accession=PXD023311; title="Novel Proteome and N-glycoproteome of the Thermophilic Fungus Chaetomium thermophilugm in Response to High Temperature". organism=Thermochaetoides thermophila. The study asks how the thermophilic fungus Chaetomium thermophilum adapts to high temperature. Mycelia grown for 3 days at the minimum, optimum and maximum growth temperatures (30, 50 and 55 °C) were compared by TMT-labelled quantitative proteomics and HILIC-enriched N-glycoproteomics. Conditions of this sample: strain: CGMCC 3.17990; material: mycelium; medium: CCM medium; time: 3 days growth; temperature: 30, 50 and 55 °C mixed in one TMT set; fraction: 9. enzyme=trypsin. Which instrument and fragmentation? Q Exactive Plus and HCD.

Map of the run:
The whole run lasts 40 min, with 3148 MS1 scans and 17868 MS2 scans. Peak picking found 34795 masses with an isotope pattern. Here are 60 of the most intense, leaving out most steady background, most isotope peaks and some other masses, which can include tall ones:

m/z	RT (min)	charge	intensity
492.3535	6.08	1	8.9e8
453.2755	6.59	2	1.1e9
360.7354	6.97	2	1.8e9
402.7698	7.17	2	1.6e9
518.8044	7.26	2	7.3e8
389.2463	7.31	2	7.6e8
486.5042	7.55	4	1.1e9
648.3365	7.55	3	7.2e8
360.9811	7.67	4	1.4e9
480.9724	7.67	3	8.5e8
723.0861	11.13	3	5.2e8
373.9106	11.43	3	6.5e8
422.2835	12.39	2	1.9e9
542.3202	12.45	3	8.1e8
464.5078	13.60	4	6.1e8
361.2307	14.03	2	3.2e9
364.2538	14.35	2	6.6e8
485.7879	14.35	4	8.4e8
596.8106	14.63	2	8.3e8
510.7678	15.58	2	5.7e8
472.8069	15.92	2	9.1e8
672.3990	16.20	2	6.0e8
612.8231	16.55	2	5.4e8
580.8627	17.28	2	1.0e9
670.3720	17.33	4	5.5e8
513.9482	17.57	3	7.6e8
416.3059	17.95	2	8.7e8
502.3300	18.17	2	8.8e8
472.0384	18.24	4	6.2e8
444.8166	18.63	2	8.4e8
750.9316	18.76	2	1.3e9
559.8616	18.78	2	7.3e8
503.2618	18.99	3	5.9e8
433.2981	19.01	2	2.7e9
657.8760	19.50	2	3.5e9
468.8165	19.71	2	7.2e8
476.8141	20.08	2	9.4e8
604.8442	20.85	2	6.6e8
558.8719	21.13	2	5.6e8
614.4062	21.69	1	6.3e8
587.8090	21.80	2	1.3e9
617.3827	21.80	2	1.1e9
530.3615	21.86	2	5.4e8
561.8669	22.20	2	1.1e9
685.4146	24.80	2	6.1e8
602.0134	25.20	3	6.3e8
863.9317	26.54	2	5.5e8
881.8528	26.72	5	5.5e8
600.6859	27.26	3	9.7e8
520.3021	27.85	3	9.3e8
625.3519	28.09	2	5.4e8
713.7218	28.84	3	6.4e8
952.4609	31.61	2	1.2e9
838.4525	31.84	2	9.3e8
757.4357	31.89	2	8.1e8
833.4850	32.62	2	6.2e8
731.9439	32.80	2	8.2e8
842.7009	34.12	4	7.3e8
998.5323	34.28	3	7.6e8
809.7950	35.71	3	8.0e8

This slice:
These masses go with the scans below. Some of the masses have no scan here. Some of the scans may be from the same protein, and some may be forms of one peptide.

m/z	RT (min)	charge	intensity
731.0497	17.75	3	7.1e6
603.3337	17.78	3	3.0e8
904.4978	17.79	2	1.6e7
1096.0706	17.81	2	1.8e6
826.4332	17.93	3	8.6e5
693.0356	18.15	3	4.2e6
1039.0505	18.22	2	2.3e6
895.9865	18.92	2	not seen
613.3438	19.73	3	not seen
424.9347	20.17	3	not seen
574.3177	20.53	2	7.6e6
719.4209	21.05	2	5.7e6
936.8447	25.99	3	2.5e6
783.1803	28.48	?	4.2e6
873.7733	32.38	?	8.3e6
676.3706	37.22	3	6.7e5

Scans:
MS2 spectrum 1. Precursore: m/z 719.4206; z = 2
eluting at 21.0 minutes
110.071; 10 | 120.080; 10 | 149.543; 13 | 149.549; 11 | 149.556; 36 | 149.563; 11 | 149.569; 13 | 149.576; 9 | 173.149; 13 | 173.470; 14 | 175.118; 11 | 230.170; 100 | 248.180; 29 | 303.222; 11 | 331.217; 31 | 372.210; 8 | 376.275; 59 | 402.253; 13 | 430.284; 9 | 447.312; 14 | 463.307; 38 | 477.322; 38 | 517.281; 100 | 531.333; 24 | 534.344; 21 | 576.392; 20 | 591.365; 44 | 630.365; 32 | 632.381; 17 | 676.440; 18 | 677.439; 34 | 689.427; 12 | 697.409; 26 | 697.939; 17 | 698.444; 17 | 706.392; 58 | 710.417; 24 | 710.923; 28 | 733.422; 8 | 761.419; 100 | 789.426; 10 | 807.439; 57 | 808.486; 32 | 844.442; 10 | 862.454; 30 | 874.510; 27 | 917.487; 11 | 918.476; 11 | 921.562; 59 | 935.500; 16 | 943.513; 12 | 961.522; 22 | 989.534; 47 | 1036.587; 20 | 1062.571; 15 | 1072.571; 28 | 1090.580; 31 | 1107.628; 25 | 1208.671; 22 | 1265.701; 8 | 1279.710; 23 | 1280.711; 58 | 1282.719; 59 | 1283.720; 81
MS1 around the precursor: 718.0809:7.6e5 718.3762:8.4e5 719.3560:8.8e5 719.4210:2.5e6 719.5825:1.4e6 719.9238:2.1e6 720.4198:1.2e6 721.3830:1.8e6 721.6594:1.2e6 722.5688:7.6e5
Fragment ions: 376.275 (y1 +K(tmt)), 477.322 (y2 +T), 576.392 (y3 +V), 677.439 (y4 +T), 808.486 (y5 +M), 921.562 (y6 +L), 1036.587 (y7 +D), 1107.628 (y8 +A), 331.217 (b1 +(tmt)-T), 402.253 (b2 +A), 517.281 (b3 +D), 630.365 (b4 +L), 862.454 (b6 +MT), 961.522 (b7 +V), 1062.571 (b8 +T), 844.442 (b6-18), 943.513 (b7-18), 303.222 (a1), 710.417 (precursor-18(2+)), 230.170 (intact tag), 710.923 (precursor-18(2+) isotope)
What it could be: {"(tmt)-TADLMTVTK(tmt)": "99%"}

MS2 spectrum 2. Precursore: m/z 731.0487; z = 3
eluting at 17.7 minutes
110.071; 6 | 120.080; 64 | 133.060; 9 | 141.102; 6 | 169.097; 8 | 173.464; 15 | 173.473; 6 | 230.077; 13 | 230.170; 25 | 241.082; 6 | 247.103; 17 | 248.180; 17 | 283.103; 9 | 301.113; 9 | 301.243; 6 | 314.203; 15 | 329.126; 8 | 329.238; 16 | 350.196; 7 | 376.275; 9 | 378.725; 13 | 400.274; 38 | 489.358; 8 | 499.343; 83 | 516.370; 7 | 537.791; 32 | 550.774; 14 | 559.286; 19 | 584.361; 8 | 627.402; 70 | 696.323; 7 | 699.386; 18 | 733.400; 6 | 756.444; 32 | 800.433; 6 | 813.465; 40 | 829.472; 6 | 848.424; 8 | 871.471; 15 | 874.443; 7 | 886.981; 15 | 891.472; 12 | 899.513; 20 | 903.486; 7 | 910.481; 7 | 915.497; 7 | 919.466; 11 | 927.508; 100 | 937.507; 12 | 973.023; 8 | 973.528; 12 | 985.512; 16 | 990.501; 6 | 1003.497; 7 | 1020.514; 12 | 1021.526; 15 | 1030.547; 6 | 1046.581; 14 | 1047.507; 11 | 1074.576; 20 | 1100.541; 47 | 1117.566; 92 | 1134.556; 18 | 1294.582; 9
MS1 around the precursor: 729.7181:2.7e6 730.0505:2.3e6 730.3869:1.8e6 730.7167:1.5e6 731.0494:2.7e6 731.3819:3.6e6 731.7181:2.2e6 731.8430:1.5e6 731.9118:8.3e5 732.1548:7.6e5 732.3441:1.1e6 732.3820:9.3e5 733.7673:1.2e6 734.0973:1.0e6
Fragment ions: 133.060 (y1 +N), 247.103 (y2 +N), 891.472 (y6), 1020.514 (y7 +E), 1117.566 (y8 +P), 559.286 (y8(2+)), 329.238 (b1 +(tmt)-V), 400.274 (b2 +A), 499.343 (b3 +V), 627.402 (b4 +Q), 756.444 (b5 +E), 813.465 (b6 +G), 927.508 (b7 +N), 1074.576 (b8 +F), 829.472 (b11(2+) +PEK(tmt)), 886.981 (b12(2+) +D), 937.507 (b13(2+) +T), 973.023 (b14(2+) +A), 230.077 (y2-17), 301.113 (y3-17), 874.443 (y6-17), 1100.541 (y8-17), 550.774 (y8-17(2+)), 910.481 (b7-17), 1021.526 (b15-17(2+)), 301.243 (a1), 899.513 (a7), 1046.581 (a8), 584.361 (int. PEK(tmt)), 699.386 (int. PEK(tmt)D), 800.433 (int. PEK(tmt)DT), 871.471 (int. PEK(tmt)DTA), 120.080 (immonium F), 230.170 (intact tag), 973.528 (b14(2+) isotope)
What it could be: {"(tmt)-VAVQEGNFPEK(tmt)DTANN": "99%"}

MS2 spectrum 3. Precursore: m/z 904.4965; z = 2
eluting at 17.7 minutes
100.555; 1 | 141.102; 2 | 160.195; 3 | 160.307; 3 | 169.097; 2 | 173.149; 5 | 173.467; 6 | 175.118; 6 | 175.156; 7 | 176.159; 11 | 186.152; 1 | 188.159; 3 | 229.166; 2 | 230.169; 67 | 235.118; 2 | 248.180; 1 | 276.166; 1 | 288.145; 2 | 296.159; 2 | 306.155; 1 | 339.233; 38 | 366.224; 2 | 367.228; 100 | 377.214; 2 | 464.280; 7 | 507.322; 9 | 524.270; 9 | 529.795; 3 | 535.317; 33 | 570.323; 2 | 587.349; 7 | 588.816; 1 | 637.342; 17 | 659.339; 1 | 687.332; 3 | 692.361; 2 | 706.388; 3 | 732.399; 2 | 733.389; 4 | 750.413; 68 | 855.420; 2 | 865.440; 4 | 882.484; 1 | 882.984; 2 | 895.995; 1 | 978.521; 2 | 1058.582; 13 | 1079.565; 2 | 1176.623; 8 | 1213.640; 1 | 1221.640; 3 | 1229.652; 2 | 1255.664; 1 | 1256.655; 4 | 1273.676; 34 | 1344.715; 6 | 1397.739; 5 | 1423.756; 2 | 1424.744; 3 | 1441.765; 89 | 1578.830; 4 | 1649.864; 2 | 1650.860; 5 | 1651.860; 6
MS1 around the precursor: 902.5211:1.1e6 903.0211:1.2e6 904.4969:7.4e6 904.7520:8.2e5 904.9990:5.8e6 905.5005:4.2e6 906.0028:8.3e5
Fragment ions: 175.118 (y1 +R), 276.166 (y2 +T), 377.214 (y3 +T), 587.349 (y5 +PL), 750.413 (y6 +Y), 865.440 (y7 +D), 978.521 (y8 +I), 1079.565 (y9 +T), 1176.623 (y10 +P), 588.816 (y10(2+)), 1273.676 (y11 +P), 637.342 (y11(2+)), 1344.715 (y12 +A), 1441.765 (y13 +P), 367.228 (b1 +(tmt)-H), 464.280 (b2 +P), 535.317 (b3 +A), 1058.582 (b8), 529.795 (b8(2+)), 1221.640 (b9 +Y), 570.323 (y5-17), 732.399 (y6-18), 733.389 (y6-17), 1255.664 (y11-18), 1256.655 (y11-17), 1423.756 (y13-18), 1424.744 (y13-17), 339.233 (a1), 507.322 (a3), 141.102 (int. PA-28), 169.097 (int. PA), 296.159 (int. PPT), 524.270 (int. PPTID), 687.332 (int. PPTIDY), 230.169 (intact tag)
What it could be: {"(tmt)-HPAPPTIDYPLTTR": "99%"}

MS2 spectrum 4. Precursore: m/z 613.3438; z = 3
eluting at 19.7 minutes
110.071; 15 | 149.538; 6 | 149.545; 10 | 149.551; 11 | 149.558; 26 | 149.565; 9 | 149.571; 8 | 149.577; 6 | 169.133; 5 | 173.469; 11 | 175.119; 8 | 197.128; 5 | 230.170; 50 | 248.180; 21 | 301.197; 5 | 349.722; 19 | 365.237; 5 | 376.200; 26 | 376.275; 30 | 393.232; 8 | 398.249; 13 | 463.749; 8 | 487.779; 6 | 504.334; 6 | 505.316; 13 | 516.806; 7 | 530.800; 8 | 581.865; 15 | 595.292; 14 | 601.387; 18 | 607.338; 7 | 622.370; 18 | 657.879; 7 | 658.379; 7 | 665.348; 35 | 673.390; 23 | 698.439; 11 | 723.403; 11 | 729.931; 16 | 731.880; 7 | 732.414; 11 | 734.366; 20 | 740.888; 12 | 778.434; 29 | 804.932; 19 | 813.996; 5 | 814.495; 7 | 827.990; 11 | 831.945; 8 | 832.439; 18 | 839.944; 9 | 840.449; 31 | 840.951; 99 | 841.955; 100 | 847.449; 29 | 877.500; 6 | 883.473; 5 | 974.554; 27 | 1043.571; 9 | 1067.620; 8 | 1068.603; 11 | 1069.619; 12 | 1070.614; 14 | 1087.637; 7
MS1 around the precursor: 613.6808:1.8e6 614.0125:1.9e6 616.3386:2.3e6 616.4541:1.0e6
Fragment ions: 376.275 (y1 +K(tmt)), 505.316 (y2 +E), 665.348 (y3 +C(cam)), 778.434 (y4 +I), 877.500 (y5 +V), 974.554 (y6 +P), 487.779 (y6(2+)), 1087.637 (y7 +I), 622.370 (y8(2+) +R), 723.403 (y10(2+) +SD), 393.232 (b1 +(tmt)-Y), 595.292 (b3 +SD), 376.200 (b4(2+) +R), 530.800 (b7(2+) +IPV), 731.880 (b10(2+) +IC(cam)E), 1069.619 (y7-18), 1070.614 (y7-17), 734.366 (b4-17), 847.449 (b5-17), 1043.571 (b7-17), 365.237 (a1), 607.338 (precursor-18(3+)), 230.170 (intact tag)
What it could be: {"(tmt)-YSDRIPVIC(cam)EK(tmt)": "99%"}

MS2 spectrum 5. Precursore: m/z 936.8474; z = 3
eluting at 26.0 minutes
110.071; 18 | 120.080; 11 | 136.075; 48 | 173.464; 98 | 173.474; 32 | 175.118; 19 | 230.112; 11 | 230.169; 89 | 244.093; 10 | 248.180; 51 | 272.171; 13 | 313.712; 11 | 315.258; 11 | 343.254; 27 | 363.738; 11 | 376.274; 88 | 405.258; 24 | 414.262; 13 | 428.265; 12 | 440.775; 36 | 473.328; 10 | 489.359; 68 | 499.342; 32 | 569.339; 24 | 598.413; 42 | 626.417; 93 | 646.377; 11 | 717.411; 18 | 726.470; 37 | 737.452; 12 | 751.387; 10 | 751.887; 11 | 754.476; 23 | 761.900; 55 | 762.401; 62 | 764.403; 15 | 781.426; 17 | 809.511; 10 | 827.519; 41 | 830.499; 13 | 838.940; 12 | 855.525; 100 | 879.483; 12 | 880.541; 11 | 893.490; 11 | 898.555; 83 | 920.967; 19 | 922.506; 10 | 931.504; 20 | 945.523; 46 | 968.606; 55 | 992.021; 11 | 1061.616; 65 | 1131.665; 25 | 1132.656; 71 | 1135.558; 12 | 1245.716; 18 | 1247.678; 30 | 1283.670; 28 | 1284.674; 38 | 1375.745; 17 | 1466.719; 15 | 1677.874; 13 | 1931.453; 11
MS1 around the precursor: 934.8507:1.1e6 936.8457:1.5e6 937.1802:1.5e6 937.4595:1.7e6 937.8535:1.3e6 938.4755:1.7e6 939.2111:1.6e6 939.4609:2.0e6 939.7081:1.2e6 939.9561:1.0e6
Fragment ions: 376.274 (y1 +K(tmt)), 489.359 (y2 +L), 626.417 (y3 +H), 313.712 (y3(2+)), 754.476 (y4 +Q), 855.525 (y5 +T), 428.265 (y5(2+)), 968.606 (y6 +I), 1131.665 (y7 +Y), 1245.716 (y8 +N), 781.426 (y12(2+)), 838.940 (y13(2+) +N(deam)), 343.254 (b1 +(tmt)-I), 499.342 (b3 +GV), 598.413 (b4 +V), 726.470 (b5 +Q), 827.519 (b6 +T), 898.555 (b7 +A), 1061.616 (b8 +Y), 1132.656 (b9 +A), 1247.678 (b10 +N(deam)), 1375.745 (b12 +GA), 1677.874 (b15 +STN), 737.452 (y4-17), 809.511 (b6-18), 880.541 (b7-18), 315.258 (a1), 230.112 (int. QT), 244.093 (int. AN(deam)G), 110.071 (immonium H), 136.075 (immonium Y), 230.169 (intact tag)
What it could be: {"(tmt)-IGVVQTAYAN(deam)GASTNYITQHLK(tmt)": "99%"}

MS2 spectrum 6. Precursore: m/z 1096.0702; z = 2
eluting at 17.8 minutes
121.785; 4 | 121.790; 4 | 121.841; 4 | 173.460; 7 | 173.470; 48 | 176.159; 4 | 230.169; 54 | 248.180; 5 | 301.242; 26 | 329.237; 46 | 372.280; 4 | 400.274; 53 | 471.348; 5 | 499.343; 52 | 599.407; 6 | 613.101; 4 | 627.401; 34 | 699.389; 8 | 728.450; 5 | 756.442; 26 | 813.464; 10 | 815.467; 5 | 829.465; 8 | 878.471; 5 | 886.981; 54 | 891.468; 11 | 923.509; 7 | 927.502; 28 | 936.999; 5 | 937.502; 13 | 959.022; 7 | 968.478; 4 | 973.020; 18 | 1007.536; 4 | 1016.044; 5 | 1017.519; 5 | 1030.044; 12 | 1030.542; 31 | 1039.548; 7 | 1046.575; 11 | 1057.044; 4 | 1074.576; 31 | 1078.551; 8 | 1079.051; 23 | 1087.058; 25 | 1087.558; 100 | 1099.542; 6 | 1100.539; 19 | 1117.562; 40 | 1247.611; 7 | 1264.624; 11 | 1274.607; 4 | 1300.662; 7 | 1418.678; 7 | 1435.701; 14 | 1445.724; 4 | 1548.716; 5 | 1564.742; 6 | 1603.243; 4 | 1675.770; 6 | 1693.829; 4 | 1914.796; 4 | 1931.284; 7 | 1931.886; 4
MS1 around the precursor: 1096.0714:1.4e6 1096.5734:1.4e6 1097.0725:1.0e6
The same neutral mass as scan 2, in a different charge state and at about the same time. Shared peaks include scan 2's b7, b8, b11(2+), b12(2+), b13(2+), b14(2+), y6 and y8.
Fragment ions: 891.468 (y6), 1117.562 (y8 +PE), 1264.624 (y9 +F), 1435.701 (y11 +GN), 1564.742 (y12 +E), 329.237 (b1 +(tmt)-V), 400.274 (b2 +A), 499.343 (b3 +V), 627.401 (b4 +Q), 756.442 (b5 +E), 813.464 (b6 +G), 927.502 (b7 +N), 1074.576 (b8 +F), 1300.662 (b10 +PE), 829.465 (b11(2+) +K(tmt)), 886.981 (b12(2+) +D), 937.502 (b13(2+) +T), 973.020 (b14(2+) +A), 1030.044 (b15(2+) +N), 1099.542 (y8-18), 1100.539 (y8-17), 1247.611 (y9-17), 1418.678 (y11-17), 1675.770 (y13-17), 878.471 (b12-17(2+)), 301.242 (a1), 372.280 (a2), 471.348 (a3), 599.407 (a4), 728.450 (a5), 1046.575 (a8), 1087.058 (precursor-18(2+)), 1087.558 (precursor-17(2+)), 699.389 (int. PEK(tmt)D), 230.169 (intact tag)
What it could be: {"(tmt)-VAVQEGNFPEK(tmt)DTANN": "99%"}

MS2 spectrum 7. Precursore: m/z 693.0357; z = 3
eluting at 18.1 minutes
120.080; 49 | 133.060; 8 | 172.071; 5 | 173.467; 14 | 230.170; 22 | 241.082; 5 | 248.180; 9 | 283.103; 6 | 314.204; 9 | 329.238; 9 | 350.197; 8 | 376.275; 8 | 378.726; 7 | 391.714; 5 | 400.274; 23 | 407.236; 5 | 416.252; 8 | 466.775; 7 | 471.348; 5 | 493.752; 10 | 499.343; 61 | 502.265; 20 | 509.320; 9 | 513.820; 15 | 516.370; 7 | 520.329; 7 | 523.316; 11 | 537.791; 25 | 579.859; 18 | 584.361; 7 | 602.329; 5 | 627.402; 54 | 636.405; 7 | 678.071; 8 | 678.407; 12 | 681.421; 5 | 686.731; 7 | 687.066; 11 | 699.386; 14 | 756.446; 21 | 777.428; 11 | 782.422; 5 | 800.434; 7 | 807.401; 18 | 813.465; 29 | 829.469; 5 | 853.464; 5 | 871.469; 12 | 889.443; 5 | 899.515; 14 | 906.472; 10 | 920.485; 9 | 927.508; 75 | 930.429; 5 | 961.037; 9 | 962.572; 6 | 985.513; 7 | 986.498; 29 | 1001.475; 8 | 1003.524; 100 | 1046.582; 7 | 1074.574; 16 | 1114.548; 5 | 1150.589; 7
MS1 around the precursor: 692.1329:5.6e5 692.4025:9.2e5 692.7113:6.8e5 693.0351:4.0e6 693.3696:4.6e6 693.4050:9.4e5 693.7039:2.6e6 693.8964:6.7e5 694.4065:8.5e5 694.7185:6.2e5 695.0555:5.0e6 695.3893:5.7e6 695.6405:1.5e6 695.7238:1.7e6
Relative to scan 2, the neutral mass is about 114.04 Da lighter. Shared peaks include scan 2's b3, b4, b5, b6, b7, b8, b11(2+) and y1. Moved by the same mass, divided by the ion's charge: scan 2's y6 to 777.428 (y5 here), y7 to 906.472 (y6 here), y8 to 1003.524 (y7 here), y8(2+) to 502.265 (y7(2+) here).
Fragment ions: 133.060 (y1 +N), 777.428 (y5), 906.472 (y6 +E), 1003.524 (y7 +P), 502.265 (y7(2+)), 1150.589 (y8 +F), 329.238 (b1 +(tmt)-V), 400.274 (b2 +A), 499.343 (b3 +V), 627.402 (b4 +Q), 756.446 (b5 +E), 813.465 (b6 +G), 927.508 (b7 +N), 1074.574 (b8 +F), 829.469 (b11(2+) +PEK(tmt)), 889.443 (y6-17), 985.513 (y7-18), 986.498 (y7-17), 493.752 (y7-17(2+)), 471.348 (a3), 899.515 (a7), 1046.582 (a8), 172.071 (int. GN), 584.361 (int. PEK(tmt)), 602.329 (int. EK(tmt)D), 699.386 (int. PEK(tmt)D), 800.434 (int. PEK(tmt)DT), 871.469 (int. PEK(tmt)DTA), 120.080 (immonium F), 230.170 (intact tag)
What it could be: {"(tmt)-VAVQEGNFPEK(tmt)DTAN": "99%"}

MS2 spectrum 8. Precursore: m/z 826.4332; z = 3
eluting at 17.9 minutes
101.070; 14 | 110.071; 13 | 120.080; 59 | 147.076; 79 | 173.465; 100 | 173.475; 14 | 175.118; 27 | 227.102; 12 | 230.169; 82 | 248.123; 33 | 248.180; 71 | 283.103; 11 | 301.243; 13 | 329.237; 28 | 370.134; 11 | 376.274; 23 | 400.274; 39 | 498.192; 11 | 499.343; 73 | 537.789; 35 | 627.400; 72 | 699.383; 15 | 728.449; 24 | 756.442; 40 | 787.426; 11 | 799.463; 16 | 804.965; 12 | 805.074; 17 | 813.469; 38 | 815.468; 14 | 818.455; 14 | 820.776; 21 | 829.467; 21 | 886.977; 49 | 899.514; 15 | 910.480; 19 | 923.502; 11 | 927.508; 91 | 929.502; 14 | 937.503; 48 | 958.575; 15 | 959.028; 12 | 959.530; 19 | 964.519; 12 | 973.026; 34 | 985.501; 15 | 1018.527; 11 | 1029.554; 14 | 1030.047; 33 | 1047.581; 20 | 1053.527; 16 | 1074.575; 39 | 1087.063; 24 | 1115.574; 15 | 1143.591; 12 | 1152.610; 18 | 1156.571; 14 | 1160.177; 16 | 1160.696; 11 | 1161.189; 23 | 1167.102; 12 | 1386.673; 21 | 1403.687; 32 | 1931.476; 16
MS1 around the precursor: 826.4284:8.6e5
Compared with scan 6, this peptide measures about 286.15 Da heavier. Recurring here: scan 6's b6, b7, b8, b11(2+), b12(2+), b13(2+), b14(2+) and b15(2+). Moved by the same mass: scan 6's y8 to 1403.687 (y11 here).
Fragment ions: 147.076 (y1 +Q), 248.123 (y2 +T), 1403.687 (y11), 329.237 (b1 +(tmt)-V), 400.274 (b2 +A), 499.343 (b3 +V), 627.400 (b4 +Q), 756.442 (b5 +E), 813.469 (b6 +G), 927.508 (b7 +N), 1074.575 (b8 +F), 829.467 (b11(2+) +PEK(tmt)), 886.977 (b12(2+) +D), 937.503 (b13(2+) +T), 973.026 (b14(2+) +A), 1030.047 (b15(2+) +N), 1087.063 (b16(2+) +N), 1115.574 (b17(2+) +G), 1386.673 (y11-17), 910.480 (b7-17), 301.243 (a1), 728.449 (a5), 899.514 (a7), 227.102 (int. PE), 699.383 (int. PEK(tmt)D), 101.070 (immonium Q), 120.080 (immonium F), 230.169 (intact tag)
What it could be: {"(tmt)-VAVQEGNFPEK(tmt)DTANNGTQ": "90%"}

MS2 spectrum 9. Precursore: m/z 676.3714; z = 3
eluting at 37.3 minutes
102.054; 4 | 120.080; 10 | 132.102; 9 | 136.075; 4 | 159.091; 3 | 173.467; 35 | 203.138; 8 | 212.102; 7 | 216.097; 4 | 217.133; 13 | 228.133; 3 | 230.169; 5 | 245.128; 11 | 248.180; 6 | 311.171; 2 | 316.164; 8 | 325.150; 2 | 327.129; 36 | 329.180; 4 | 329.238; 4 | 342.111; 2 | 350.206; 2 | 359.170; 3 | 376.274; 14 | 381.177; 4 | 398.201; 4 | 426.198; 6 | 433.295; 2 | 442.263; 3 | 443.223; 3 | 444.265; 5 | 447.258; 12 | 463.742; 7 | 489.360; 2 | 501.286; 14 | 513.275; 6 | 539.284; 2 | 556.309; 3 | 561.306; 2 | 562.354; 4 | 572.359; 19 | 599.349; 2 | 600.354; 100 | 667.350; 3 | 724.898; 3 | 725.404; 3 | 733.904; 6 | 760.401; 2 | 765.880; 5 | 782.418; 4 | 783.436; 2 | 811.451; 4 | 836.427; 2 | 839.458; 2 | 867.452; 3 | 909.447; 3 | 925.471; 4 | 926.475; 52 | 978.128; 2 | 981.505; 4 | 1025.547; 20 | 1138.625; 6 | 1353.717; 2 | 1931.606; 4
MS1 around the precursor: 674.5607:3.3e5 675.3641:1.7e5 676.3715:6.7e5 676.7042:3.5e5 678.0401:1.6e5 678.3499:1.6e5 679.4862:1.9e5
Fragment ions: 132.102 (y1 +L), 203.138 (y2 +A), 350.206 (y3 +F), 447.258 (y4 +P), 561.306 (y5 +N), 329.238 (b1 +(tmt)-V), 444.265 (b2 +D), 501.286 (b3 +G), 600.354 (b4 +V), 811.451 (b6 +PN), 926.475 (b7 +D), 1025.547 (b8 +V), 1138.625 (b9 +L), 1353.717 (b11 +TN), 909.447 (b7-17), 572.359 (a4), 212.102 (int. PN), 216.097 (int. TN), 217.133 (int. PF-28), 228.133 (int. NL), 245.128 (int. PF), 311.171 (int. VPN), 316.164 (int. PFA), 327.129 (int. PND), 329.180 (int. LTN), 359.170 (int. NPF), 426.198 (int. VPND), 442.263 (int. LTNL), 443.223 (int. TNLN), 539.284 (int. PNDVL), 120.080 (immonium F), 230.169 (intact tag)
What it could be: {"(tmt)-VDGVPNDVLTNLNPFAL": "99%"}

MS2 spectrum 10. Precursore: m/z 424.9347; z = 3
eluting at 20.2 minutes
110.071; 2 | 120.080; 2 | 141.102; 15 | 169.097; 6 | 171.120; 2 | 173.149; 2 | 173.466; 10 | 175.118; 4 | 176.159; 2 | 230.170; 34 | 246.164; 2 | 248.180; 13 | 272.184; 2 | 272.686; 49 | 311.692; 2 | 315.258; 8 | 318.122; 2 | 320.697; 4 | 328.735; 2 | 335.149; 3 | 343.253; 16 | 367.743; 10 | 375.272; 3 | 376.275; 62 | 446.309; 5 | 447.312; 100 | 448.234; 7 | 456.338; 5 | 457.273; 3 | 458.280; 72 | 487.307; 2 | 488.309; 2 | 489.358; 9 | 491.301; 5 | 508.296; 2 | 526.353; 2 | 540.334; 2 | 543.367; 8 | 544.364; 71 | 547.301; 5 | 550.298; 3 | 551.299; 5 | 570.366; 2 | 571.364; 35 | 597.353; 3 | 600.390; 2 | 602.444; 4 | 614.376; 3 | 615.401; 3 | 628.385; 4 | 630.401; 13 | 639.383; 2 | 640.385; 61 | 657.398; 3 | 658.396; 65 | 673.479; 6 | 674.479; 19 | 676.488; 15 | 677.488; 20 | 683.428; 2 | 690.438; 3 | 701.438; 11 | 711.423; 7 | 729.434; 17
Fragment ions: 376.275 (y1 +K(tmt)), 447.312 (y2 +A), 544.364 (y3 +P), 272.686 (y3(2+)), 615.401 (y4 +A), 343.253 (b1 +(tmt)-I), 458.280 (b2 +D), 571.364 (b3 +L), 658.396 (b4 +S), 729.434 (b5 +A), 526.353 (y3-18), 640.385 (b4-18), 711.423 (b5-18), 315.258 (a1), 543.367 (a3), 630.401 (a4), 701.438 (a5), 141.102 (int. AP-28), 169.097 (int. AP), 230.170 (intact tag)
What it could be: {"(tmt)-IDLSAPAK(tmt)": "99%"}

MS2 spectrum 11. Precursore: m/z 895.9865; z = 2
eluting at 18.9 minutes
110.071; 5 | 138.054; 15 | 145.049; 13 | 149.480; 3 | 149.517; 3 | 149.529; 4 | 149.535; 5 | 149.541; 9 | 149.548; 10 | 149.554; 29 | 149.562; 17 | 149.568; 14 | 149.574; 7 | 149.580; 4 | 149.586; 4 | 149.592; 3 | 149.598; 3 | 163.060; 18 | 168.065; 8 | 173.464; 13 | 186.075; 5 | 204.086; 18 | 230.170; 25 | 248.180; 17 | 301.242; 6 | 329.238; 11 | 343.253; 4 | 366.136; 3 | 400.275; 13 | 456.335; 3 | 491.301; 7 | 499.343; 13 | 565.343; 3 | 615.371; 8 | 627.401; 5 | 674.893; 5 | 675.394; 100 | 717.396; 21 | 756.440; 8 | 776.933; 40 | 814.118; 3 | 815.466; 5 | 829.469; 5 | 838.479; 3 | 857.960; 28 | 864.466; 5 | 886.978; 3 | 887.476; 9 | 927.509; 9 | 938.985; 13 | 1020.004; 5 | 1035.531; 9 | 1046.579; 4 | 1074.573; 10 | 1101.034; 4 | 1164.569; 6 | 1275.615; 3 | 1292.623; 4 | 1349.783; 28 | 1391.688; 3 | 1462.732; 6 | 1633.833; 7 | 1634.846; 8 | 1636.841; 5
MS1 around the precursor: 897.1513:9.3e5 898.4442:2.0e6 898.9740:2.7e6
Compared with scan 7, this peptide measures about 286.13 Da lighter. The peaks in common include scan 7's b1, b2, b3, b4, b5, b7, b8 and b11(2+). Shifted by that mass: scan 7's y5 to 491.301 (y2 here), y7 to 717.396 (y4 here), y8 to 864.466 (y5 here).
Fragment ions: 491.301 (y2 +K(tmt)D), 717.396 (y4 +PE), 864.466 (y5 +F), 1035.531 (y7 +GN), 1164.569 (y8 +E), 1292.623 (y9 +Q), 1391.688 (y10 +V), 1462.732 (y11 +A), 329.238 (b1 +(tmt)-V), 400.275 (b2 +A), 499.343 (b3 +V), 627.401 (b4 +Q), 756.440 (b5 +E), 927.509 (b7 +GN), 1074.573 (b8 +F), 829.469 (b11(2+) +PEK(tmt)), 1275.615 (y9-17), 301.242 (a1), 1046.579 (a8), 886.978 (precursor-18(2+)), 887.476 (precursor-17(2+)), 230.170 (intact tag)
What it could be: {"(tmt)-VAVQEGNFPEK(tmt)D": "99%"}

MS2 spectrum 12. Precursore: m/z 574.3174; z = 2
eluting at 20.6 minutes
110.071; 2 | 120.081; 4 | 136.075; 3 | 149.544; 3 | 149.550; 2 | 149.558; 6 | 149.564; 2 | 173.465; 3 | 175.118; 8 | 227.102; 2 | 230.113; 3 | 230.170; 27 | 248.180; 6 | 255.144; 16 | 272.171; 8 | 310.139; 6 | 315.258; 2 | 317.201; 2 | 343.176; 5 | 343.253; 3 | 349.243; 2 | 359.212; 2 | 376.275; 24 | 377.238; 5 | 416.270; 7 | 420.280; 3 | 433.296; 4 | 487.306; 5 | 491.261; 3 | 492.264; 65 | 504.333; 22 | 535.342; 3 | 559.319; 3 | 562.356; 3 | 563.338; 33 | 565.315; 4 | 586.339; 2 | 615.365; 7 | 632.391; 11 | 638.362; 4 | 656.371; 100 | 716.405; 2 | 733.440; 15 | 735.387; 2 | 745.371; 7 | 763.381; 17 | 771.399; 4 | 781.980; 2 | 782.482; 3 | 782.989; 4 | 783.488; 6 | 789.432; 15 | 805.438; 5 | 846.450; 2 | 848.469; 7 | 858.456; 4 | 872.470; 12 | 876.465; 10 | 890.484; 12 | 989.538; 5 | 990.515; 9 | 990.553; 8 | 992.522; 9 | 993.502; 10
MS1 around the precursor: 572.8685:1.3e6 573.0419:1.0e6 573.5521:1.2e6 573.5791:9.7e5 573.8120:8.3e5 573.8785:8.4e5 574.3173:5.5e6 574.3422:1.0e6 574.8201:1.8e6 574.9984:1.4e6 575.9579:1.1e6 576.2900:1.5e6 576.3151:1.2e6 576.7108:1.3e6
Fragment ions: 175.118 (y1 +R), 272.171 (y2 +P), 559.319 (y5 +SSI), 656.371 (y6 +P), 771.399 (y7 +D), 377.238 (b1 +(tmt)-F), 492.264 (b2 +D), 763.381 (b5 +PSS), 876.465 (b6 +I), 255.144 (y2-17), 638.362 (y6-18), 745.371 (b5-18), 858.456 (b6-18), 349.243 (a1), 735.387 (a5), 848.469 (a6), 565.315 (precursor-18(2+)), 120.081 (immonium F), 230.170 (intact tag)
What it could be: {"(tmt)-FDPSSIPR": "99%"}
Looks chimeric with: (tmt)-SVFPETVTQQK(tmt) (3+), giving 376.275 (y1), 416.270 (b2), 504.333 (y2), 563.338 (b3), 632.391 (y3), 733.440 (y4), 789.432 (b5), 890.484 (b6)

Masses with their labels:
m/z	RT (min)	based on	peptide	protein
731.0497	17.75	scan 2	(tmt)-VAVQEGNFPEK(tmt)DTANN	Uncharacterized protein (G0S1G8)
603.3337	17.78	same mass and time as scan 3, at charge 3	(tmt)-HPAPPTIDYPLTTR	Uncharacterized protein (G0S1G8)
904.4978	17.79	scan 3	(tmt)-HPAPPTIDYPLTTR	Uncharacterized protein (G0S1G8)
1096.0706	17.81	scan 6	(tmt)-VAVQEGNFPEK(tmt)DTANN	Uncharacterized protein (G0S1G8)
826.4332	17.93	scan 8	(tmt)-VAVQEGNFPEK(tmt)DTANNGTQ	Uncharacterized protein (G0S1G8)
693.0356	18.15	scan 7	(tmt)-VAVQEGNFPEK(tmt)DTAN	Uncharacterized protein (G0S1G8)
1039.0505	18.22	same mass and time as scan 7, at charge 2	(tmt)-VAVQEGNFPEK(tmt)DTAN	Uncharacterized protein (G0S1G8)
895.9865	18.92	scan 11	(tmt)-VAVQEGNFPEK(tmt)D	Uncharacterized protein (G0S1G8)
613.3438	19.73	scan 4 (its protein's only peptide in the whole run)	(tmt)-YSDRIPVIC(cam)EK(tmt)	Autophagy-related protein (G0RY09) (rests on one peptide)
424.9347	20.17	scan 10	(tmt)-IDLSAPAK(tmt)	Phosphoacetylglucosamine mutase (G0SDR9)
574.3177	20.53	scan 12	(tmt)-FDPSSIPR	chitin synthase (G0S3N9)
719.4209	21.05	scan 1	(tmt)-TADLMTVTK(tmt)	chitin synthase (G0S3N9)
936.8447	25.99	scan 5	(tmt)-IGVVQTAYAN(deam)GASTNYITQHLK(tmt)	Phosphoacetylglucosamine mutase (G0SDR9)
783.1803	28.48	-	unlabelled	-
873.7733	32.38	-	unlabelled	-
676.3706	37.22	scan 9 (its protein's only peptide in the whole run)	(tmt)-VDGVPNDVLTNLNPFAL	Peptide transporter-like protein (G0SE47) (rests on one peptide)

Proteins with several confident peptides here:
- Scans 1 and 12: 2 peptides of chitin synthase (CTHT_0030070, G0S3N9, Chaetomium thermophilum). These scans cover residues 1694-1701 and 1832-1840 of its 1874 residues.
- Scans 2, 3, 6, 7, 8 and 11: 5 peptides of Uncharacterized protein (CTHT_0013550, G0S1G8, Chaetomium thermophilum). These scans cover residues 14-27 and 266-284 of its 291 residues.
- Scans 5 and 10: 2 peptides of Phosphoacetylglucosamine mutase (CTHT_0052760, G0SDR9, Chaetomium thermophilum). These scans cover residues 122-129 and 335-356 of its 618 residues.